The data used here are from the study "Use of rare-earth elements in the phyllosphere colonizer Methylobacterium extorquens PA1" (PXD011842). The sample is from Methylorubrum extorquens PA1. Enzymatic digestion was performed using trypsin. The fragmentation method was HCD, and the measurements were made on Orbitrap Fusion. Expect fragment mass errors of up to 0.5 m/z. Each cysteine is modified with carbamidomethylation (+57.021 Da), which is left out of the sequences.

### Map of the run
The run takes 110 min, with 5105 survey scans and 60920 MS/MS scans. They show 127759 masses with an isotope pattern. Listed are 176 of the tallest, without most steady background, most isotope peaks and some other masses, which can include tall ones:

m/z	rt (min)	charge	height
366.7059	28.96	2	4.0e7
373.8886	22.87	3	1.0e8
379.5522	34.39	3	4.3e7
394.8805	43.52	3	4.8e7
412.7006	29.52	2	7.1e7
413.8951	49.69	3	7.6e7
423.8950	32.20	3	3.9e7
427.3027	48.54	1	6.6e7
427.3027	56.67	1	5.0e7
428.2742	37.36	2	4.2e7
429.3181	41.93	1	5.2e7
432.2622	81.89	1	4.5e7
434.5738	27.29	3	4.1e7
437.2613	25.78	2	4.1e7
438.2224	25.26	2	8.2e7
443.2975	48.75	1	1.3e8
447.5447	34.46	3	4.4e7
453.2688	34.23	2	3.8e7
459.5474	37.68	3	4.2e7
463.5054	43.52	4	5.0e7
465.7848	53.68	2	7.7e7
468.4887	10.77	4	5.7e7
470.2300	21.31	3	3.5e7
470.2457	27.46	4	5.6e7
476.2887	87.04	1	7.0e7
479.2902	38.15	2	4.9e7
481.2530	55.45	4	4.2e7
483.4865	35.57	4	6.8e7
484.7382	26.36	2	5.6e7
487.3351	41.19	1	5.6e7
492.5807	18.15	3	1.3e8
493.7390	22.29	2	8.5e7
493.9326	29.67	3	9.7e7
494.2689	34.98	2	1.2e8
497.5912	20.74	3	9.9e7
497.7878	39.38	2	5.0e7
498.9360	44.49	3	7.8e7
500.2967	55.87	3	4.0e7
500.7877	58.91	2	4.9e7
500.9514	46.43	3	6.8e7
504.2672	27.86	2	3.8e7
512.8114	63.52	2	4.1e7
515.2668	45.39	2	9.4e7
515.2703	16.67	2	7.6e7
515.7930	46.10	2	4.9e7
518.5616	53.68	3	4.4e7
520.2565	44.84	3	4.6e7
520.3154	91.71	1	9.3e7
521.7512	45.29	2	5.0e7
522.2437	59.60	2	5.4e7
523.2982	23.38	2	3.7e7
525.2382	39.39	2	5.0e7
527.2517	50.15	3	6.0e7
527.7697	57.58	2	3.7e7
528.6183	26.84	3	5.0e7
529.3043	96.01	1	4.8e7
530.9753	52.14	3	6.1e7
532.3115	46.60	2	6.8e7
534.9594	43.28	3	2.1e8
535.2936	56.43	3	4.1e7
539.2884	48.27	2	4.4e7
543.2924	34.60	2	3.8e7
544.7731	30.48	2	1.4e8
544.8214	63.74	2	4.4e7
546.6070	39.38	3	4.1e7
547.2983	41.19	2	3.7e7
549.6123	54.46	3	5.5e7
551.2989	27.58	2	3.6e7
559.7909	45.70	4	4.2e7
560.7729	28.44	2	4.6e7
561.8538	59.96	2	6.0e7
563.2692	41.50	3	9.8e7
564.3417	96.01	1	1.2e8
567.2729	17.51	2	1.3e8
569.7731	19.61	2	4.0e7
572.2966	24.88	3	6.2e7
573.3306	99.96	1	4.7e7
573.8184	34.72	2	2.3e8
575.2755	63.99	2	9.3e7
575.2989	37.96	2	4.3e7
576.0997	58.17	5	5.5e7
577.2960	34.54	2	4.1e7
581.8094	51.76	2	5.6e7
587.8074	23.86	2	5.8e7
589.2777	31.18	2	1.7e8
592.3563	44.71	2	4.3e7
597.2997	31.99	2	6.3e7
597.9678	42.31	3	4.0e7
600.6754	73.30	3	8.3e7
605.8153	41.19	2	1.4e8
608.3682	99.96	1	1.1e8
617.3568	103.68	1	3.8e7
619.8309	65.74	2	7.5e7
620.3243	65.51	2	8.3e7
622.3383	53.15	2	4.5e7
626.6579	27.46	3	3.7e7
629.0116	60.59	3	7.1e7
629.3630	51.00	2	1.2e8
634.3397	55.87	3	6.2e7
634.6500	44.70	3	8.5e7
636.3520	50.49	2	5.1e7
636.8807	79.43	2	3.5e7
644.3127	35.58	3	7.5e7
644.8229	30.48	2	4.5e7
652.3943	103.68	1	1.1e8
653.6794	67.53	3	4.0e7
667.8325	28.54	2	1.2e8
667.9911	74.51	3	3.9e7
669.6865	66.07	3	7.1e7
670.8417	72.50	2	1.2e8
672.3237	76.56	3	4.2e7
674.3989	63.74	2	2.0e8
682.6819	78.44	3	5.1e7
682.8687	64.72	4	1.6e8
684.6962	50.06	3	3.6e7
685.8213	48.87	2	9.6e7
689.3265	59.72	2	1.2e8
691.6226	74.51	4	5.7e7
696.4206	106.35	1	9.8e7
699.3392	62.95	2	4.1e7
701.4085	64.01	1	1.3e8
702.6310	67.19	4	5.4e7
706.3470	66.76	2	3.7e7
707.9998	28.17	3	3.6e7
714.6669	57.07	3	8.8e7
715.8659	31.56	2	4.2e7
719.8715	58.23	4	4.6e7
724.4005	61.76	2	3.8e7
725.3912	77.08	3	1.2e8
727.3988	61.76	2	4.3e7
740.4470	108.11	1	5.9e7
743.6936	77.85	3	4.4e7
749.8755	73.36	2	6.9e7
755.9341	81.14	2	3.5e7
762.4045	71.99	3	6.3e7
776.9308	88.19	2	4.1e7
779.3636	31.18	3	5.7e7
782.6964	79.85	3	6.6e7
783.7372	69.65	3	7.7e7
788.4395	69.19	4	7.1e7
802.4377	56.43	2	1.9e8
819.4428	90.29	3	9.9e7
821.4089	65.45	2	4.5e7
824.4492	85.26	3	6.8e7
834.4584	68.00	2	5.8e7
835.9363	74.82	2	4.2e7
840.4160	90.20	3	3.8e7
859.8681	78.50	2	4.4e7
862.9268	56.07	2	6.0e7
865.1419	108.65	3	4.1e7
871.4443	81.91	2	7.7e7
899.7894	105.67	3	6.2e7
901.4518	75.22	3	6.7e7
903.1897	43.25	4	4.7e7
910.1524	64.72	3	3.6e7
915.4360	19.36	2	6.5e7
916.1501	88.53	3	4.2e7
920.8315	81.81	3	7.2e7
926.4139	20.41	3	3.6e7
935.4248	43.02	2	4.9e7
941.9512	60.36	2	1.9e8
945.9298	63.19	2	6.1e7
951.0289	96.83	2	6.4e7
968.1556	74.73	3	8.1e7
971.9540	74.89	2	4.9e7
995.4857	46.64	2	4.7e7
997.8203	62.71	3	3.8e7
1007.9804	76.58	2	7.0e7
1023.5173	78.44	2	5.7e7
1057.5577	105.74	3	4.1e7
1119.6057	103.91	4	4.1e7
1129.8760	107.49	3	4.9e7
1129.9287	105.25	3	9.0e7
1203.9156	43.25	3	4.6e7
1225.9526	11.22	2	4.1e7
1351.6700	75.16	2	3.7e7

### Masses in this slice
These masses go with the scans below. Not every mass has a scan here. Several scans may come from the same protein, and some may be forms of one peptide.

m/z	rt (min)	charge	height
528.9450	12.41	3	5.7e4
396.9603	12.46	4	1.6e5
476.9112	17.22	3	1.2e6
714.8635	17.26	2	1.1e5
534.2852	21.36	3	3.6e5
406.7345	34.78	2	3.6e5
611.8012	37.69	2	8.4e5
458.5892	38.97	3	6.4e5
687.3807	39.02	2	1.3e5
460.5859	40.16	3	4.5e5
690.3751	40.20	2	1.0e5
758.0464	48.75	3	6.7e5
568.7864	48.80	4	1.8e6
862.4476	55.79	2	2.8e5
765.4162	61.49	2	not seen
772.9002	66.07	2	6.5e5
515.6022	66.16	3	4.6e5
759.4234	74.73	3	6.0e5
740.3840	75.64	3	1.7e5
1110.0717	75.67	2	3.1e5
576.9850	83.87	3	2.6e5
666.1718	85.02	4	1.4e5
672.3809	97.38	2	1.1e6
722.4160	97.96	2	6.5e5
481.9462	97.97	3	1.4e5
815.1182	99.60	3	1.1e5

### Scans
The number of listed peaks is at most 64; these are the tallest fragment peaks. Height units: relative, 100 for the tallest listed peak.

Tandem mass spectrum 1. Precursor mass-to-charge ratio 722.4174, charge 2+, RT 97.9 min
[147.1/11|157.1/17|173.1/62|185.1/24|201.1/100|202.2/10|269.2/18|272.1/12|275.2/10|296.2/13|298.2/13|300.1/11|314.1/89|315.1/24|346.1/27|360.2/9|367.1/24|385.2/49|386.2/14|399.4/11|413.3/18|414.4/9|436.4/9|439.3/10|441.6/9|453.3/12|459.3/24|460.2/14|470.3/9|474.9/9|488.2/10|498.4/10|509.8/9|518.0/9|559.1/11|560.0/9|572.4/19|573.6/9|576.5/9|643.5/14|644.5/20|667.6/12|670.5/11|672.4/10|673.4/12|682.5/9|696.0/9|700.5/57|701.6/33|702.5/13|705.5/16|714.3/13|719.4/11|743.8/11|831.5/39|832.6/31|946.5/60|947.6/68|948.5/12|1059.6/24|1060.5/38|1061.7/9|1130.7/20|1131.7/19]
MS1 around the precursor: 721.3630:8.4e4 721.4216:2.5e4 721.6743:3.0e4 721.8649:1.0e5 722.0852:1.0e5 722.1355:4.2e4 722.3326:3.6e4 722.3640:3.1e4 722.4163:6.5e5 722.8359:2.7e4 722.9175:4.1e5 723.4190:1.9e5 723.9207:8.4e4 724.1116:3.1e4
Assigned peaks:
mz,ion
147.1,y1 +K
275.2,y3 +GA
346.1,y4 +A
459.3,y5 +I
572.4,y6 +L
643.5,y7 +A
700.5,y8 +G
831.5,y9 +M
946.5,y10 +D
1059.6,y11 +L
1130.7,y12 +A
201.1,b2 +SL
314.1,b3 +L
385.2,b4 +A
498.4,b5 +L
296.2,b3-H2O
367.1,b4-H2O
173.1,a2
470.3,a5
386.2,b4 isotope
573.6,y6 isotope
701.6,y8 isotope
Sequences that fit:
1. SLLALDMGALIAGAK - confident, 99%
Protein: Chaperone protein ClpB (clpB, A0A1S1P2S4, Methylorubrum extorquens)

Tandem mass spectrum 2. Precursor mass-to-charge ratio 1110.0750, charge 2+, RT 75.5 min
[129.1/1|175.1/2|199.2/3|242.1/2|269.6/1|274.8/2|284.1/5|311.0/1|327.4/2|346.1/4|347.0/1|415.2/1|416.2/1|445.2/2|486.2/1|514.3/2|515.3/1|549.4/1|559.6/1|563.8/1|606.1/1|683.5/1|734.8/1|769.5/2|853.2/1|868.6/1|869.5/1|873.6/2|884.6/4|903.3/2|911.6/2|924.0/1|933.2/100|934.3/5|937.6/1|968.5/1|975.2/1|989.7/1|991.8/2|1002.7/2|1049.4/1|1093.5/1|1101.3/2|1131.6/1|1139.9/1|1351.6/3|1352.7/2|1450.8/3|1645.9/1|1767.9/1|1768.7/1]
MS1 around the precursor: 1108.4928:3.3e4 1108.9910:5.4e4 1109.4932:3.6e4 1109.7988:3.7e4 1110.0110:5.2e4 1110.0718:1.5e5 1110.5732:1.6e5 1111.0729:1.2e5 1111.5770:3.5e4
Assigned peaks:
mz,ion
1002.7,y10
1351.6,y13 +GYE
1450.8,y14 +V
884.6,y17++ +PGY
933.2,y18++ +P
284.1,b3 +LIG
199.2,a2
1352.7,y13 isotope
Sequences that fit:
1. LIGAPPGYVGYEEGGALTEAVR - confident, 99%
Protein: Chaperone protein ClpB (clpB, A0A1S1P2S4, Methylorubrum extorquens)

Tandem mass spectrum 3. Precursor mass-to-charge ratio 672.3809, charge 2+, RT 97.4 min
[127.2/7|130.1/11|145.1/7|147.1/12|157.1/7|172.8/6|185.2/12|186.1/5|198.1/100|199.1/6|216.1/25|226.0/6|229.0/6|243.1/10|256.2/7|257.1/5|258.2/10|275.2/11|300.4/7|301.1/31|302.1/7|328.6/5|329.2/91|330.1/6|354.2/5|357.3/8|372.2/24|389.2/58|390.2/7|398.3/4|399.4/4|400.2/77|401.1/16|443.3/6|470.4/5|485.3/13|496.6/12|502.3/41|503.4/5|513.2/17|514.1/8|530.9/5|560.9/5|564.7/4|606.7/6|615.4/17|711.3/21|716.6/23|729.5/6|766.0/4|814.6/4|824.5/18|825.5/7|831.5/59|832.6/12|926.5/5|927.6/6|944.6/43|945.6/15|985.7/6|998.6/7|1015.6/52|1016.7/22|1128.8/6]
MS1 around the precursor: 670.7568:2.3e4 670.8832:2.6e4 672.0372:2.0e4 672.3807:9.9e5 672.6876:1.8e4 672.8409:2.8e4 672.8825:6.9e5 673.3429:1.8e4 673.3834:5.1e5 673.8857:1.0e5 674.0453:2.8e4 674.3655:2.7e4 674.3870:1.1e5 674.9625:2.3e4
Assigned peaks: nothing assigned
Sequences that fit: none found

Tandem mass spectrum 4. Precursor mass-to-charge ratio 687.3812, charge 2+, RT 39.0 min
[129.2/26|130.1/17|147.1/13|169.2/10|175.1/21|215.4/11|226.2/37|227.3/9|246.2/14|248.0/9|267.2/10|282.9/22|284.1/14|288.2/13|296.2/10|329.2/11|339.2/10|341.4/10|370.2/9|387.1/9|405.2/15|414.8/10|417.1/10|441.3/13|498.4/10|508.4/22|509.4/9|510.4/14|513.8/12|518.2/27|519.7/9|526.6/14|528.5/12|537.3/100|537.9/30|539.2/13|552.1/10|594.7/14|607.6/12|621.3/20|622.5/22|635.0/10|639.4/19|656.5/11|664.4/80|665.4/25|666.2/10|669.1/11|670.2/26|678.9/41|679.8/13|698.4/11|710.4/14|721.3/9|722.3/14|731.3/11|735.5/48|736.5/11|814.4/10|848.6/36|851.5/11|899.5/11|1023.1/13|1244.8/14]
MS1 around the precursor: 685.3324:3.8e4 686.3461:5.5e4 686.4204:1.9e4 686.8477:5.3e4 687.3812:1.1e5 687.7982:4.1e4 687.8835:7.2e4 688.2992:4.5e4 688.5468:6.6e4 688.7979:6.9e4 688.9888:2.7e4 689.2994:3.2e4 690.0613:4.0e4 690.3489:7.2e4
Assigned peaks:
mz,ion
147.1,y1 +K
510.4,y4 +HLL
664.4,y6 +PG
735.5,y7 +A
848.6,y8 +L
537.3,y10++ +PQ
1244.8,y12 +GN
639.4,b6
710.4,b7 +A
129.2,y1-H2O
169.2,b2-H2O
621.3,b6-H2O
370.2,a4
678.9,prec-H2O++
665.4,y6 isotope
736.5,y7 isotope
Sequences that fit:
1. EGNPQLAPGHLLK - confident, 99%
Protein: Chaperone protein ClpB (clpB, A0A1S1P2S4, Methylorubrum extorquens)

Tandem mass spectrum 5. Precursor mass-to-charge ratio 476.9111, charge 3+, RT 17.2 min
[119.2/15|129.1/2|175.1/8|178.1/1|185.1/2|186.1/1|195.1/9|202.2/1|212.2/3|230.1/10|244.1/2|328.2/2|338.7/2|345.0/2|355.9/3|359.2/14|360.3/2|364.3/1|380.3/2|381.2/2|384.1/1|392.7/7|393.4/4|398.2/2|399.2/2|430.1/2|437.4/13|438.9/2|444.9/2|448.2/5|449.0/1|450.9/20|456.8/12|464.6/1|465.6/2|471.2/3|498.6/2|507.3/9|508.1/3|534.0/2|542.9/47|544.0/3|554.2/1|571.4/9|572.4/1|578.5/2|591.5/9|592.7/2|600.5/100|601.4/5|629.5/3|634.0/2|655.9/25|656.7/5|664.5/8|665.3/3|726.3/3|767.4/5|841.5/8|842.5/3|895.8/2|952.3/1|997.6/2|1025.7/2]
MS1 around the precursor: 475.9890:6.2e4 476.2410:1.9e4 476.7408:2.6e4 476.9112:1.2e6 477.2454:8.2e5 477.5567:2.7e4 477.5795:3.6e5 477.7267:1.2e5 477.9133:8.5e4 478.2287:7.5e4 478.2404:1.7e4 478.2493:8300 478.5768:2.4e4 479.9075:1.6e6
Assigned peaks:
mz,ion
175.1,y1 +R
359.2,y3 +IA
571.4,y5 +PD
392.7,y7++ +GR
456.8,y8++ +Q
507.3,y9++ +T
338.7,y9+++
542.9,y10++ +A
600.5,y11++ +D
664.5,y12++ +Q
230.1,b2 +TQ
345.0,b3 +D
767.4,y7-NH3
591.5,y11-H2O++
437.4,y12-H2O+++
212.2,b2-H2O
328.2,b3-NH3
841.5,b8-NH3
471.2,prec-H2O+++
360.3,y3 isotope
572.4,y5 isotope
842.5,b8-NH3 isotope
Sequences that fit:
1. TQDATQGRPDIAR - confident, 99%
Protein: Guanylate kinase (gmk, A0A1S1P5K1, Methylorubrum extorquens)

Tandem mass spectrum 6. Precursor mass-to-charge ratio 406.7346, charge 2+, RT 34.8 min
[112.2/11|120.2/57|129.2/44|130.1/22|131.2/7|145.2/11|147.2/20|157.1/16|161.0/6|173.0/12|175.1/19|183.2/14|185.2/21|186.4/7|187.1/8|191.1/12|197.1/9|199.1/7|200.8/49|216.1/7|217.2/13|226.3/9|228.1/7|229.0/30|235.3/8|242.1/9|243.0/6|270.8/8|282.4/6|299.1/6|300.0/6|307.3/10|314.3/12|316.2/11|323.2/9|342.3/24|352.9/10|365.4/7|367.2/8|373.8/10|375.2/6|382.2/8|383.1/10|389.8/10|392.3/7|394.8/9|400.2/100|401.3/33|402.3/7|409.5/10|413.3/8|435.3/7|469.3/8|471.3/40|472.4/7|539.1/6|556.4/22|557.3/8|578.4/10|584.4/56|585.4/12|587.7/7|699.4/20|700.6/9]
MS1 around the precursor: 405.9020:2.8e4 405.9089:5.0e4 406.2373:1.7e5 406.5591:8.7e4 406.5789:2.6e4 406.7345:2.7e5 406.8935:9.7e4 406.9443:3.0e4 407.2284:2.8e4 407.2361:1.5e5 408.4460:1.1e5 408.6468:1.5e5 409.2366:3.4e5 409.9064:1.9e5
Assigned peaks:
mz,ion
175.1,y1 +R
400.2,y4 +PAG
200.8,y4++
471.3,y5 +A
584.4,y6 +L
699.4,y7 +D
229.0,b2 +LD
342.3,b3 +L
413.3,b4 +A
157.1,y1-H2O
382.2,y4-H2O
401.3,y4 isotope
472.4,y5 isotope
585.4,y6 isotope
Sequences that fit:
1. LDLAPAGR - confident, 99%
Protein: 7,8-dihydroneopterin aldolase (folB, A0A2N9ATU1, Methylorubrum extorquens)

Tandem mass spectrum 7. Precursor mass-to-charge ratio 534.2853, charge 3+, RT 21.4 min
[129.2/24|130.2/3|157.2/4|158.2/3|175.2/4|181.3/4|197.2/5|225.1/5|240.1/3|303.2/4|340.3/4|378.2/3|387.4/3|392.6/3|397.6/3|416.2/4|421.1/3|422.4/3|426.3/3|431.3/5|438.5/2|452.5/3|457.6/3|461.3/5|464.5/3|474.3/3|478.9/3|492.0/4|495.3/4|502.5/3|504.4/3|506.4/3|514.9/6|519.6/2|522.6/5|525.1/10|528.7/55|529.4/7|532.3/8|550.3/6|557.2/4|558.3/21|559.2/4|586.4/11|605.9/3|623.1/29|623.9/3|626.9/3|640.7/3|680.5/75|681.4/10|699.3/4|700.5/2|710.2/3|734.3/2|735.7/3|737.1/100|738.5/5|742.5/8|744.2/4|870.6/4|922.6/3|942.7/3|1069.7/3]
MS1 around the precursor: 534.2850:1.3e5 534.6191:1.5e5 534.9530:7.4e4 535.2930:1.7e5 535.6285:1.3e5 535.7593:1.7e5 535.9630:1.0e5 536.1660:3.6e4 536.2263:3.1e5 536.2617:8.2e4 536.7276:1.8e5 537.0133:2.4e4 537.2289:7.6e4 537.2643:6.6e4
Assigned peaks:
mz,ion
175.2,y1 +R
303.2,y2 +Q
461.3,y4 +SA
532.3,y5 +A
558.3,y10++
623.1,y11++ +E
680.5,y12++ +D
737.1,y13++ +L
557.2,b5
478.9,b8++ +RNE
1069.7,b9 +L
157.2,y1-H2O
340.3,b3-NH3
528.7,prec-H2O+++
Sequences that fit:
1. KLDEARNELASAQR - confident, 99%
Protein: Chaperone protein ClpB (clpB, A0A1S1P2S4, Methylorubrum extorquens)

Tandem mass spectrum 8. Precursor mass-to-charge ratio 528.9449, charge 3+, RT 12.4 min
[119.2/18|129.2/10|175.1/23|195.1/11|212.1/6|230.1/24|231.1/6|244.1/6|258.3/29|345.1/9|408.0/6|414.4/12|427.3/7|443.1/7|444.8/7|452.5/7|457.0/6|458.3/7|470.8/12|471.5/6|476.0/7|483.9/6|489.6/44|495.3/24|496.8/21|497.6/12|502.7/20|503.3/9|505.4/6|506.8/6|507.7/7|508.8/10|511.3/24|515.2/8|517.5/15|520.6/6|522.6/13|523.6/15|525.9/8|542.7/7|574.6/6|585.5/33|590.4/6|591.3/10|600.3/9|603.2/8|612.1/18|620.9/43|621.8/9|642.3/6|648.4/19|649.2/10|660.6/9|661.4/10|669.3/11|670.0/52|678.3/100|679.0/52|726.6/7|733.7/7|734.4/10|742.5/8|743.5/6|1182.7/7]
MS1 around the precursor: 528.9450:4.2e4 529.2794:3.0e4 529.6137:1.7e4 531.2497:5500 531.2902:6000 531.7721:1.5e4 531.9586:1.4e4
Against scan 5, this peptide measures about 156.10 Da heavier. The peaks in common include scan 5's b2, b3 and y1. Shifted by that mass, divided by the ion's charge: that scan's y3 to 515.2 (y4 here), y7++ to 470.8 (y8++ here), y9++ to 585.5 (y10++ here), y10++ to 620.9 (y11++ here), y11++ to 678.3 (y12++ here).
Assigned peaks:
mz,ion
175.1,y1 +R
515.2,y4 +IAR
258.3,y4++
470.8,y8++
585.5,y10++ +TQ
620.9,y11++ +A
414.4,y11+++
678.3,y12++ +D
742.5,y13++ +Q
495.3,y13+++
230.1,b2 +TQ
345.1,b3 +D
525.9,y9-H2O++
212.1,b2-H2O
Sequences that fit:
1. TQDATQGRPDIARR - confident, 99%
Protein: Guanylate kinase (gmk, A0A1S1P5K1, Methylorubrum extorquens)

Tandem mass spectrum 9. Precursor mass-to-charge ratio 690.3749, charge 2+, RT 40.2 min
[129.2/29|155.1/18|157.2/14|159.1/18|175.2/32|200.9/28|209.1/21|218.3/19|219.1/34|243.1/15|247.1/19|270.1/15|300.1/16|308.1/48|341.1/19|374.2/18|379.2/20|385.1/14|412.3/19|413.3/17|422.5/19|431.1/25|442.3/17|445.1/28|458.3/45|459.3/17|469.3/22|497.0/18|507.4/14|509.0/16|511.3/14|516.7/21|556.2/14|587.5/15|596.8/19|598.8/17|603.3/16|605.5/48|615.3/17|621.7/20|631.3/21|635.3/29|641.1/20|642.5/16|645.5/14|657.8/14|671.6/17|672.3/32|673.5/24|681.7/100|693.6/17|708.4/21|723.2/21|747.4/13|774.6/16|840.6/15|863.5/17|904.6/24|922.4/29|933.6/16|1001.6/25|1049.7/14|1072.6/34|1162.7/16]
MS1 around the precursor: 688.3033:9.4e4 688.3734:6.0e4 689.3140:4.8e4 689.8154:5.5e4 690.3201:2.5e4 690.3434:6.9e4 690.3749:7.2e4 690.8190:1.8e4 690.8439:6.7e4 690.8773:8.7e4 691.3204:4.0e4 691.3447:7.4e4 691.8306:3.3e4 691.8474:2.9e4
Assigned peaks:
mz,ion
218.3,y2 +AK
645.5,y5 +QWL
774.6,y6 +E
1001.6,y8 +QV
1072.6,y9 +A
605.5,y10++ +H
641.1,y11++ +A
308.1,b3 +VAH
379.2,b4 +A
507.4,b5 +Q
863.5,b8 +VEQ
1049.7,b9 +W
1162.7,b10 +L
129.2,y1-H2O
681.7,prec-H2O++
159.1,imm. W
Sequences that fit:
1. VAHAQVEQWLAK - confident, 99%
Protein: Chaperone protein ClpB (clpB, A0A1S1P2S4, Methylorubrum extorquens)

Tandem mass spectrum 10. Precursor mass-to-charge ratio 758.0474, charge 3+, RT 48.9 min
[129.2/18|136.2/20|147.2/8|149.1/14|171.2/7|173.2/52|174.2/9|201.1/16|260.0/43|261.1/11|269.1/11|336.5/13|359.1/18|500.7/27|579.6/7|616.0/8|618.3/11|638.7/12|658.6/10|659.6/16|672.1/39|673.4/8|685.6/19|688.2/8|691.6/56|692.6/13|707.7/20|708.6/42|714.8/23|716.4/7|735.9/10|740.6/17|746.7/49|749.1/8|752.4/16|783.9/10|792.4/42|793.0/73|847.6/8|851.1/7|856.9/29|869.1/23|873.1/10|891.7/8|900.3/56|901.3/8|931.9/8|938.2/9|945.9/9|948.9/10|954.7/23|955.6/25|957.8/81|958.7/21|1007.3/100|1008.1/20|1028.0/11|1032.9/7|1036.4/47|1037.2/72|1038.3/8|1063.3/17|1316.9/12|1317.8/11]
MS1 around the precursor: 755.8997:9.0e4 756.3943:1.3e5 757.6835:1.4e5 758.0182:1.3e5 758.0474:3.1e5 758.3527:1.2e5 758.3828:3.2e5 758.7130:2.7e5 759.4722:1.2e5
Assigned peaks:
mz,ion
500.7,y8++
792.4,y13++
856.9,y14++ +K
900.3,y15++ +S
957.8,y16++ +D
638.7,y16+++
1007.3,y17++ +V
260.0,b2 +MQ
359.1,b3 +V
579.6,b10++
847.6,y14-H2O++
672.1,y5 or y17+++
752.4,prec-H2O+++
Sequences that fit:
1. MQVDSKPEELDNVDREIVR - fairly confident, 90%
Protein: Chaperone protein ClpB (clpB, A0A1S1P2S4, Methylorubrum extorquens)

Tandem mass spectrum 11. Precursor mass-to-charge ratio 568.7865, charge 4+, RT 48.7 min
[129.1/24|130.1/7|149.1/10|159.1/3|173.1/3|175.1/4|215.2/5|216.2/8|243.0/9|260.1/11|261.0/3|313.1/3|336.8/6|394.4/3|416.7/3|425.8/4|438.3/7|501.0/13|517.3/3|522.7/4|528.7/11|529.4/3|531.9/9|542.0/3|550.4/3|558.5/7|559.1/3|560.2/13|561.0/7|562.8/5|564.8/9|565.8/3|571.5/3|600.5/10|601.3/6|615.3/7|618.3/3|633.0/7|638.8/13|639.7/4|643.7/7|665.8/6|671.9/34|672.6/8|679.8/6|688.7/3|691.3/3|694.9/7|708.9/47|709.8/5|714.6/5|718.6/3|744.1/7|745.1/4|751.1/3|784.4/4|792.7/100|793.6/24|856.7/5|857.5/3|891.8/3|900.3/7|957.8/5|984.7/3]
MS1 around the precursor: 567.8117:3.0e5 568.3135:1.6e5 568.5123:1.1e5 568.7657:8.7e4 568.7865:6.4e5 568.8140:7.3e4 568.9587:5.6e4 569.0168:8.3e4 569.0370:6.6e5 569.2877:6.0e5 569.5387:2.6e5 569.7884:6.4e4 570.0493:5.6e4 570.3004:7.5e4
The same neutral mass as scan 10, at another charge and at about the same time. Shared peaks include scan 10's b2, y8++, y13++ and y16+++.
Assigned peaks:
mz,ion
175.1,y1 +R
501.0,y8++
558.5,y9++ +D
792.7,y13++
528.7,y13+++
600.5,y15+++ +SK
638.8,y16+++ +D
671.9,y17+++ +V
260.1,b2 +MQ
243.0,b2-NH3
Sequences that fit:
1. MQVDSKPEELDNVDREIVR - confident, 99%
Protein: Chaperone protein ClpB (clpB, A0A1S1P2S4, Methylorubrum extorquens)

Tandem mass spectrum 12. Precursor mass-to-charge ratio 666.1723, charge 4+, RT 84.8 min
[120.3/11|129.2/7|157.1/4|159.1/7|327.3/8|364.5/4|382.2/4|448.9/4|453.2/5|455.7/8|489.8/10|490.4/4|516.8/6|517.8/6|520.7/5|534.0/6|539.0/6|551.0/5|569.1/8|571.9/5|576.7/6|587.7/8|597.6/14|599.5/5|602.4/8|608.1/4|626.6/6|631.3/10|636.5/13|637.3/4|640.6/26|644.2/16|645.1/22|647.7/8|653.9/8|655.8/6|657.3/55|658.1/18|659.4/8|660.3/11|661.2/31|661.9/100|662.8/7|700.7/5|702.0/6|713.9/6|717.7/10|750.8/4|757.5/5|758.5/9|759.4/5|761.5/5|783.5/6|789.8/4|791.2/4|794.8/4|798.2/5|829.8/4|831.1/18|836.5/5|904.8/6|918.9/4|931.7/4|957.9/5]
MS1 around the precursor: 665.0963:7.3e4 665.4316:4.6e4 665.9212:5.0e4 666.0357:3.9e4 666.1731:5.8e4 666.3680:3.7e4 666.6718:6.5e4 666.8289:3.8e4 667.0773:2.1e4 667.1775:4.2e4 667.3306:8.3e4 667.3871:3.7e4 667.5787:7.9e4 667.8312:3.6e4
Assigned peaks: nothing assigned
Sequences that fit: no peptide assigned

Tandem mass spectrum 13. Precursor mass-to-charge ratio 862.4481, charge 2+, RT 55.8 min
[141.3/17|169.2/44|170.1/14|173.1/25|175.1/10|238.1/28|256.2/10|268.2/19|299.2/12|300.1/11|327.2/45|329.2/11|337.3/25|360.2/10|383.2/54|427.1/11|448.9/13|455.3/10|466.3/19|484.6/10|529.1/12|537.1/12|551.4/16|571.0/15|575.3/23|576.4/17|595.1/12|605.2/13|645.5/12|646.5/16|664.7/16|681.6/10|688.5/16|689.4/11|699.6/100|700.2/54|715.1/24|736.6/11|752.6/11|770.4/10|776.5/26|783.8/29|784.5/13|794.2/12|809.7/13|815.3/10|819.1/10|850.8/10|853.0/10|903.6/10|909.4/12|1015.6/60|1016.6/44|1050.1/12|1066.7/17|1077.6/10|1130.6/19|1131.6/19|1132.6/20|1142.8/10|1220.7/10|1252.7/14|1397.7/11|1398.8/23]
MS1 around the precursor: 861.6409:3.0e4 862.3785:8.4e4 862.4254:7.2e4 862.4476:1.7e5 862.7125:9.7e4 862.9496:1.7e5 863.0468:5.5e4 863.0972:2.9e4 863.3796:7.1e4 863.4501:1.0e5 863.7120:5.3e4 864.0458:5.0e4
Assigned peaks: nothing assigned
Sequences that fit: no confident match

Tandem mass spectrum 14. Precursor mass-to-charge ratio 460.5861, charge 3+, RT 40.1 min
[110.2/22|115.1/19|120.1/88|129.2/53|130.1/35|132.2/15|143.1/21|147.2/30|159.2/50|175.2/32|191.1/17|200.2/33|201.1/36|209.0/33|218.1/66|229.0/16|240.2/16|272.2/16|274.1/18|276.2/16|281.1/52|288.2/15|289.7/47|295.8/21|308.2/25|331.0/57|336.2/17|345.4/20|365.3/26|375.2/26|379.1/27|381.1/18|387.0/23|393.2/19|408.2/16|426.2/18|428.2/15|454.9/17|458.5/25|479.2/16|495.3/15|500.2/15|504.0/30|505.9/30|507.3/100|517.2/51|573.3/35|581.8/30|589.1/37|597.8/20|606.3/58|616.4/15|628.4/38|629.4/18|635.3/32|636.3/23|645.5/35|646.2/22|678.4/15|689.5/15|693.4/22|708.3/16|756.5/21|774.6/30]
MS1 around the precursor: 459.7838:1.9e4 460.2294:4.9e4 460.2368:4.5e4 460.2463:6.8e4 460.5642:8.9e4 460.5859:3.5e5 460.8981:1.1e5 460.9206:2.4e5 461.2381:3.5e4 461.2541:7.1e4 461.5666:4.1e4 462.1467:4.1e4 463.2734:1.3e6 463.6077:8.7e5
The same neutral mass as scan 9, in a different charge state and at about the same time. Recurring here: that scan's b3, b4, b5, y2, y5 and y6.
Assigned peaks:
mz,ion
147.2,y1 +K
218.1,y2 +A
331.0,y3 +L
517.2,y4 +W
645.5,y5 +Q
774.6,y6 +E
308.2,b3 +VAH
379.1,b4 +A
507.3,b5 +Q
606.3,b6 +V
581.8,b10++
200.2,y2-H2O
500.2,y4-NH3
143.1,a2
110.2,imm. H
159.2,imm. W
Sequences that fit:
1. VAHAQVEQWLAK - confident, 99%
Protein: Chaperone protein ClpB (clpB, A0A1S1P2S4, Methylorubrum extorquens)

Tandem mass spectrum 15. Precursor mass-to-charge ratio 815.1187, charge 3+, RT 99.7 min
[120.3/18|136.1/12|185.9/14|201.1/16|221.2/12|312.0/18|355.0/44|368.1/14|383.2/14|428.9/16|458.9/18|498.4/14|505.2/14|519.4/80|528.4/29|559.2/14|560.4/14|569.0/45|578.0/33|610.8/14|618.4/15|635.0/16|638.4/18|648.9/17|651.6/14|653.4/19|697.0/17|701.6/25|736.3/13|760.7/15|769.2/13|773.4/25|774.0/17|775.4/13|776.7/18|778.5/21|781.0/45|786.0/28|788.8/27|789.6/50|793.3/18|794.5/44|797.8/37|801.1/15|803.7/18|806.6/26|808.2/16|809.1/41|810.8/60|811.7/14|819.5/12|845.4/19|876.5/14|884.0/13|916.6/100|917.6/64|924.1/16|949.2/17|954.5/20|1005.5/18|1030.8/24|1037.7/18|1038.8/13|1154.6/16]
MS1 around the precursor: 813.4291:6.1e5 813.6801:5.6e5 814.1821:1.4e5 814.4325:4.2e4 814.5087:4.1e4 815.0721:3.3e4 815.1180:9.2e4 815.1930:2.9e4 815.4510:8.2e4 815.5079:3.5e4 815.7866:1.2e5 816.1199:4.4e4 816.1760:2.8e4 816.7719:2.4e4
Assigned peaks:
mz,ion
819.5,y7
916.6,y8 +P
458.9,y8++
954.5,b8
528.4,b9++ +T
1154.6,b10 +V
578.0,b10++
651.6,b11++ +F
569.0,b10-H2O++
498.4,a4
809.1,prec-H2O+++
120.3,imm. F
917.6,y8 isotope
Sequences that fit:
1. QRLQDDVVTVFILPPSFAELR - fairly confident, 90%
Protein: Guanylate kinase (gmk, A0A1S1P5K1, Methylorubrum extorquens)

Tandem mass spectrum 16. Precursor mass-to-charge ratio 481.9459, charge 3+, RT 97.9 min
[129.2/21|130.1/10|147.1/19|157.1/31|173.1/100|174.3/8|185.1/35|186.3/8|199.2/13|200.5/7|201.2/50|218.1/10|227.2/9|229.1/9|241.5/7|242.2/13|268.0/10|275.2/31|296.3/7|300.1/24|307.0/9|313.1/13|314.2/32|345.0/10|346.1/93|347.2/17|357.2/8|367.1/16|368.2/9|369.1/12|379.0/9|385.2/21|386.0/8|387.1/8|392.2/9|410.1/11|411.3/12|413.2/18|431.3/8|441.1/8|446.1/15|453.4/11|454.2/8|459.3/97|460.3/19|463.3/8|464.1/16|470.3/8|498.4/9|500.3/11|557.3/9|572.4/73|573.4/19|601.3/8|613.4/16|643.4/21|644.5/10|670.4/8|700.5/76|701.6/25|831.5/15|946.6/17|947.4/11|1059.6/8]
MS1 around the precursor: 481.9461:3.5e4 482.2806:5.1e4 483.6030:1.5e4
The same neutral mass as scan 1, at another charge and at about the same time. The peaks in common include scan 1's y4, y5, y6, y7, y8, y9, y10 and y11.
Assigned peaks:
mz,ion
147.1,y1 +K
218.1,y2 +A
275.2,y3 +G
346.1,y4 +A
459.3,y5 +I
572.4,y6 +L
643.4,y7 +A
700.5,y8 +G
831.5,y9 +M
946.6,y10 +D
1059.6,y11 +L
201.2,b2 +SL
314.2,b3 +L
385.2,b4 +A
498.4,b5 +L
441.1,y5-H2O
296.3,b3-H2O
173.1,a2
470.3,a5
613.4,b6 or y13-H2O++
460.3,y5 isotope
573.4,y6 isotope
644.5,y7 isotope
701.6,y8 isotope
947.4,y10 isotope
Sequences that fit:
1. SLLALDMGALIAGAK - confident, 99%
Protein: Chaperone protein ClpB (clpB, A0A1S1P2S4, Methylorubrum extorquens)

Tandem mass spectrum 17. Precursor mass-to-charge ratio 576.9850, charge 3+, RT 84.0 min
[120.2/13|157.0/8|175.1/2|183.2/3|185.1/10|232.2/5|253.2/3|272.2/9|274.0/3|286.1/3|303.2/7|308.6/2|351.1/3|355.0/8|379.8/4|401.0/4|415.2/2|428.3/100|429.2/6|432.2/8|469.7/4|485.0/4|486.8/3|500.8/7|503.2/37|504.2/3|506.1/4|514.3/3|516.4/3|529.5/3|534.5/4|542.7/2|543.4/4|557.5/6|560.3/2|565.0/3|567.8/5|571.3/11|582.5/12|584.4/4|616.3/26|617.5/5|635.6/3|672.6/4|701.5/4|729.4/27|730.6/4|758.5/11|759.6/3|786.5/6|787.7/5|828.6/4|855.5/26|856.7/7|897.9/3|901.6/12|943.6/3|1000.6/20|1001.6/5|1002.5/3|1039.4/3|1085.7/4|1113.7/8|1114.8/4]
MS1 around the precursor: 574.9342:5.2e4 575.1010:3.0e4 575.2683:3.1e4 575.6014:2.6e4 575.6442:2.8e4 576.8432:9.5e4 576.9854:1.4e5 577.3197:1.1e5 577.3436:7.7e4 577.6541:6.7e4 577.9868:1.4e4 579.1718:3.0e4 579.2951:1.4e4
Assigned peaks:
mz,ion
175.1,y1 +R
232.2,y2 +G
303.2,y3 +A
432.2,y4 +E
503.2,y5 +A
616.3,y6 +L
786.5,y8 +GL
901.6,y9 +D
428.3,b4
582.5,b6 +PG
828.6,b8 +FV
943.6,b9 +D
1113.7,b11 +GL
557.5,b11++
701.5,a7
729.4,y7 or b7
1000.6,y10 or b10
571.3,prec-H2O+++
120.2,imm. F
429.2,b4 isotope
504.2,y5 isotope
617.5,y6 isotope
1114.8,b11 isotope
Sequences that fit:
1. RTGLPGFVDGLLAEAGR - confident, 99%
Protein: Guanylate kinase (gmk, A0A1S1P5K1, Methylorubrum extorquens)

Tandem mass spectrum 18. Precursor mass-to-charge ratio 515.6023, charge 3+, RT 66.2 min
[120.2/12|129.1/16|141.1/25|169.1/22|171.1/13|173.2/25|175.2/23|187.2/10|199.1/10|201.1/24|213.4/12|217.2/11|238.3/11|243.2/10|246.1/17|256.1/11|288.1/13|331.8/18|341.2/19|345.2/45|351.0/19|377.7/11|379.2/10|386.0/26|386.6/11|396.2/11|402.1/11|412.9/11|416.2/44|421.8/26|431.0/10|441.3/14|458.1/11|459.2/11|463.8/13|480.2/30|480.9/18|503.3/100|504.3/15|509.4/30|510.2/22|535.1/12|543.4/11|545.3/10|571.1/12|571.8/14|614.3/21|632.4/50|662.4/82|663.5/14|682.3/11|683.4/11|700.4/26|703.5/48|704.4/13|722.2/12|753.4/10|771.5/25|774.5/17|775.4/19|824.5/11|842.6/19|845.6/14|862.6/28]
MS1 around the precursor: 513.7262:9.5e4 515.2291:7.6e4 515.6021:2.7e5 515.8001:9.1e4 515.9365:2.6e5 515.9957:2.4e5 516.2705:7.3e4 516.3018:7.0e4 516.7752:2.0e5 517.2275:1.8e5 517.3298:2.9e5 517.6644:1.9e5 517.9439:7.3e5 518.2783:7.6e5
Assigned peaks:
mz,ion
175.2,y1 +R
246.1,y2 +A
345.2,y3 +V
416.2,y4 +A
503.3,y5 +S
632.4,y6 +E
703.5,y7 +A
774.5,y8 +A
845.6,y9 +A
700.4,b6
771.5,b7 +A
842.6,b8 +A
421.8,b8++
441.3,b4-NH3
504.3,y5 isotope
704.4,y7 isotope
Sequences that fit:
1. QLSEIEAAAESAVAR - confident, 99%
Protein: Chaperone protein ClpB (clpB, A0A1S1P2S4, Methylorubrum extorquens)

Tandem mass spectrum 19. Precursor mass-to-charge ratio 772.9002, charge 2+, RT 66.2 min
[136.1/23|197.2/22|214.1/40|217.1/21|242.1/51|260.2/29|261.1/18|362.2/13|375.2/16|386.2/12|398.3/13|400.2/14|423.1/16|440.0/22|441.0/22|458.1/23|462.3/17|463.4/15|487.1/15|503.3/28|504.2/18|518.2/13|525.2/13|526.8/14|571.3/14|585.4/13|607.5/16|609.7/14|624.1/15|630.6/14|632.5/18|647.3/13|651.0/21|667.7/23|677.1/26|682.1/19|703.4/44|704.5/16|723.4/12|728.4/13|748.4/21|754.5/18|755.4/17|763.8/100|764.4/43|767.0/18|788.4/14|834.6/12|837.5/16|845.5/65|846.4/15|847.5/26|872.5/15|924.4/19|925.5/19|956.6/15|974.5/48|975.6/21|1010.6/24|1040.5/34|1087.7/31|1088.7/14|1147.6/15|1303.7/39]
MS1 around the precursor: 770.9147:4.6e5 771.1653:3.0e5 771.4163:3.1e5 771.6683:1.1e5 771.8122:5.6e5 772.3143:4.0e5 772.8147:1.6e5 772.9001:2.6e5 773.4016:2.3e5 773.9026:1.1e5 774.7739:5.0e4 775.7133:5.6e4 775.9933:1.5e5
The same neutral mass as scan 18, in a different charge state and at about the same time. Recurring here: scan 18's y5, y6, y7 and y9.
Assigned peaks:
mz,ion
503.3,y5
632.5,y6 +E
703.4,y7 +A
845.5,y9 +AA
974.5,y10 +E
1087.7,y11 +I
1303.7,y13 +SE
242.1,b2 +QL
571.3,b5 +SEI
398.3,y4-H2O
956.6,y10-H2O
754.5,b7-NH3
214.1,a2
763.8,prec-H2O++
704.5,y7 isotope
846.4,y9 isotope
975.6,y10 isotope
1088.7,y11 isotope
Sequences that fit:
1. QLSEIEAAAESAVAR - confident, 99%
Protein: Chaperone protein ClpB (clpB, A0A1S1P2S4, Methylorubrum extorquens)

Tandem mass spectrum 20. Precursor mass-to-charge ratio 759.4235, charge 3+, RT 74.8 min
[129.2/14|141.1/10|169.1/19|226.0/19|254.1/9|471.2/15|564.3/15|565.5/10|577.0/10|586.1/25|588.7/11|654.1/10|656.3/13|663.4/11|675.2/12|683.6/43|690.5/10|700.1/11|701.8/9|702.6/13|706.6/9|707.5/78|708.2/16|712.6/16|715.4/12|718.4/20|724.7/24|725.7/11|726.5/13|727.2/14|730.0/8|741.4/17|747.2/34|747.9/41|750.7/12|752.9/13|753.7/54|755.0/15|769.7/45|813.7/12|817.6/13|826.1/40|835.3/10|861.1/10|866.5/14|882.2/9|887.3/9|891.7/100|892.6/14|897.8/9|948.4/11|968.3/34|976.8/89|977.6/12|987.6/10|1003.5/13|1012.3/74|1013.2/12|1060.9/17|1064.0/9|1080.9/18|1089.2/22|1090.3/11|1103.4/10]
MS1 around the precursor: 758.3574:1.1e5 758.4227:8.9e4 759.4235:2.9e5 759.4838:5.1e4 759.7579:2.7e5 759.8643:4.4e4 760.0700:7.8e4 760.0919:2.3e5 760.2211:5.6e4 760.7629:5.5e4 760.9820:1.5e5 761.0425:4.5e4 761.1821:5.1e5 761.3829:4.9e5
Assigned peaks:
mz,ion
741.4,y14++
769.7,y15++ +G
826.1,y16++ +I
891.7,y17++ +M
948.4,y18++ +L
976.8,y19++ +G
1012.3,y20++ +A
1060.9,y21++ +P
707.5,y21+++
1089.2,y22++ +G
254.1,b3 +VGP
577.0,b13++
129.2,a2
683.6,y13++ or y7
753.7,prec-H2O+++
Sequences that fit:
1. VGPAGLMIGDVAAERRPAGVLLN - confident, 99%
Protein: Chaperone protein ClpB (clpB, A0A1S1P2S4, Methylorubrum extorquens)

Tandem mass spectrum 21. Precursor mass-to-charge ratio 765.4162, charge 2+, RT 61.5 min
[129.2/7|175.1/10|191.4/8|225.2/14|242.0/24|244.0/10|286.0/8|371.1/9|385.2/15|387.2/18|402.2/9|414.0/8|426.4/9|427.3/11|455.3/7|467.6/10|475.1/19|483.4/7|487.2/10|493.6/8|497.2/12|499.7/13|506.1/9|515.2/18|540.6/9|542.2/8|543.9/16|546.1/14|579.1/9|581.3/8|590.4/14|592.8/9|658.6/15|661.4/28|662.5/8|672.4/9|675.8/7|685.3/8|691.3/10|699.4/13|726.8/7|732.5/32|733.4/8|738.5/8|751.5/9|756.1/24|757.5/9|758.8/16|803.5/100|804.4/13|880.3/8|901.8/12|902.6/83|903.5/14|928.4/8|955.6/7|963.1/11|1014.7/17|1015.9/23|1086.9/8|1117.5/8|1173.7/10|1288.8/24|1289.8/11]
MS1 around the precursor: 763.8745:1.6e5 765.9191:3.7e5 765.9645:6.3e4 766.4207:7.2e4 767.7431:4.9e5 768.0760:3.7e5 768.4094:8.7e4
Assigned peaks:
mz,ion
175.1,y1 +R
590.4,y5
661.4,y6 +A
732.5,y7 +A
803.5,y8 +A
402.2,y8++
902.6,y9 +V
1015.9,y10 +L
1086.9,y11 +A
543.9,y11++
1173.7,y12 +S
1288.8,y13 +D
242.0,b2 +IQ
515.2,b5 +DSA
225.2,b2-NH3
426.4,b4-H2O
427.3,b4-NH3
497.2,b5-H2O
487.2,a5
662.5,y6 isotope
733.4,y7 isotope
804.4,y8 isotope
903.5,y9 isotope
1289.8,y13 isotope
Sequences that fit:
1. IQDSALVAAATLSNR - confident, 99%
Protein: Chaperone protein ClpB (clpB, A0A1S1P2S4, Methylorubrum extorquens)

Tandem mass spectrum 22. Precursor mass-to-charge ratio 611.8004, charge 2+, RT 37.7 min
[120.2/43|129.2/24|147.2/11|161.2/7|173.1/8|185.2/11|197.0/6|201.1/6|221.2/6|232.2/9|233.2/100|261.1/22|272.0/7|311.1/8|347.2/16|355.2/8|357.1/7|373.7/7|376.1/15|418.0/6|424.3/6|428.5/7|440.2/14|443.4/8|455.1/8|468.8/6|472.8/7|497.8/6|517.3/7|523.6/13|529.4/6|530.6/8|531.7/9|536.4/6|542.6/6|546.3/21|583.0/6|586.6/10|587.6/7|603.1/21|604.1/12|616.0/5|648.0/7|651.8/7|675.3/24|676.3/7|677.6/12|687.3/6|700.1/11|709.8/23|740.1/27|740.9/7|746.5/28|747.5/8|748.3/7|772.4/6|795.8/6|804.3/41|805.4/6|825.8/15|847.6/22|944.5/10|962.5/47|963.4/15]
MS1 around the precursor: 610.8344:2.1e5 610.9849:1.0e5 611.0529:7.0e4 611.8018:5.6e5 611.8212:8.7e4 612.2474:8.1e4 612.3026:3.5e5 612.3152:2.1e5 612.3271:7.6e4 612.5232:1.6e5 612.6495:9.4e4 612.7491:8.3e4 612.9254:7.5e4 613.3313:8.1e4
Assigned peaks:
mz,ion
147.2,y1 +K
347.2,y3 +AE
546.3,y5 +QA
675.3,y6 +E
746.5,y7 +A
373.7,y7++
847.6,y8 +T
424.3,y8++
962.5,y9 +D
261.1,b2 +LF
376.1,b3 +D
677.6,b6 +TAE
129.2,y1-H2O
944.5,y9-H2O
233.2,a2
603.1,prec-H2O++
120.2,imm. F
676.3,y6 isotope
747.5,y7 isotope
963.4,y9 isotope
Sequences that fit:
1. LFDTAEQAAEK - confident, 99%
Protein: Chaperone protein ClpB (clpB, A0A1S1P2S4, Methylorubrum extorquens)

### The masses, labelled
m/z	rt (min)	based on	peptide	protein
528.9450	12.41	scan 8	TQDATQGRPDIARR	gmk
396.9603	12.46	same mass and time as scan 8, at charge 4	TQDATQGRPDIARR	gmk
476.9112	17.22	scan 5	TQDATQGRPDIAR	gmk
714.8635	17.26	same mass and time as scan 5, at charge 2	TQDATQGRPDIAR	gmk
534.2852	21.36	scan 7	KLDEARNELASAQR	clpB
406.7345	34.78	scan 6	LDLAPAGR	folB
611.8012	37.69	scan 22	LFDTAEQAAEK	clpB
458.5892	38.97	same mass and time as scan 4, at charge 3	EGNPQLAPGHLLK	clpB
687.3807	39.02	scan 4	EGNPQLAPGHLLK	clpB
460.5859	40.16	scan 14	VAHAQVEQWLAK	clpB
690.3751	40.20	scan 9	VAHAQVEQWLAK	clpB
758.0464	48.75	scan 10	MQVDSKPEELDNVDREIVR	clpB
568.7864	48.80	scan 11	MQVDSKPEELDNVDREIVR	clpB
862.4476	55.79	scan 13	unknown	-
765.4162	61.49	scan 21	IQDSALVAAATLSNR	clpB
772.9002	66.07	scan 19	QLSEIEAAAESAVAR	clpB
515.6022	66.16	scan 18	QLSEIEAAAESAVAR	clpB
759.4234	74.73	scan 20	VGPAGLMIGDVAAERRPAGVLLN	clpB
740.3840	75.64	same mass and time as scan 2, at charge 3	LIGAPPGYVGYEEGGALTEAVR	clpB
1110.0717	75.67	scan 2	LIGAPPGYVGYEEGGALTEAVR	clpB
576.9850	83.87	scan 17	RTGLPGFVDGLLAEAGR	gmk
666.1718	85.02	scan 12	unknown	-
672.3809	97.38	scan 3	unknown	-
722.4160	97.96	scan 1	SLLALDMGALIAGAK	clpB
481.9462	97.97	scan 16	SLLALDMGALIAGAK	clpB
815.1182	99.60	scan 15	QRLQDDVVTVFILPPSFAELR	gmk

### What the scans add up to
- Scans 1, 2, 4, 7, 9, 10, 11, 14, 16, 18, 19, 20, 21 and 22: 10 peptides of Chaperone protein ClpB (clpB, A0A1S1P2S4, Methylorubrum extorquens). These scans cover residues 24-36, 59-70, 90-100, 237-251, 366-380, 404-422, 479-492, 513-527, 650-671 and 852-874 of its 874 residues.
- Scans 5, 8, 15 and 17: 4 peptides of Guanylate kinase (gmk, A0A1S1P5K1, Methylorubrum extorquens). These scans cover residues 2-15, 124-144 and 205-221 of its 223 residues.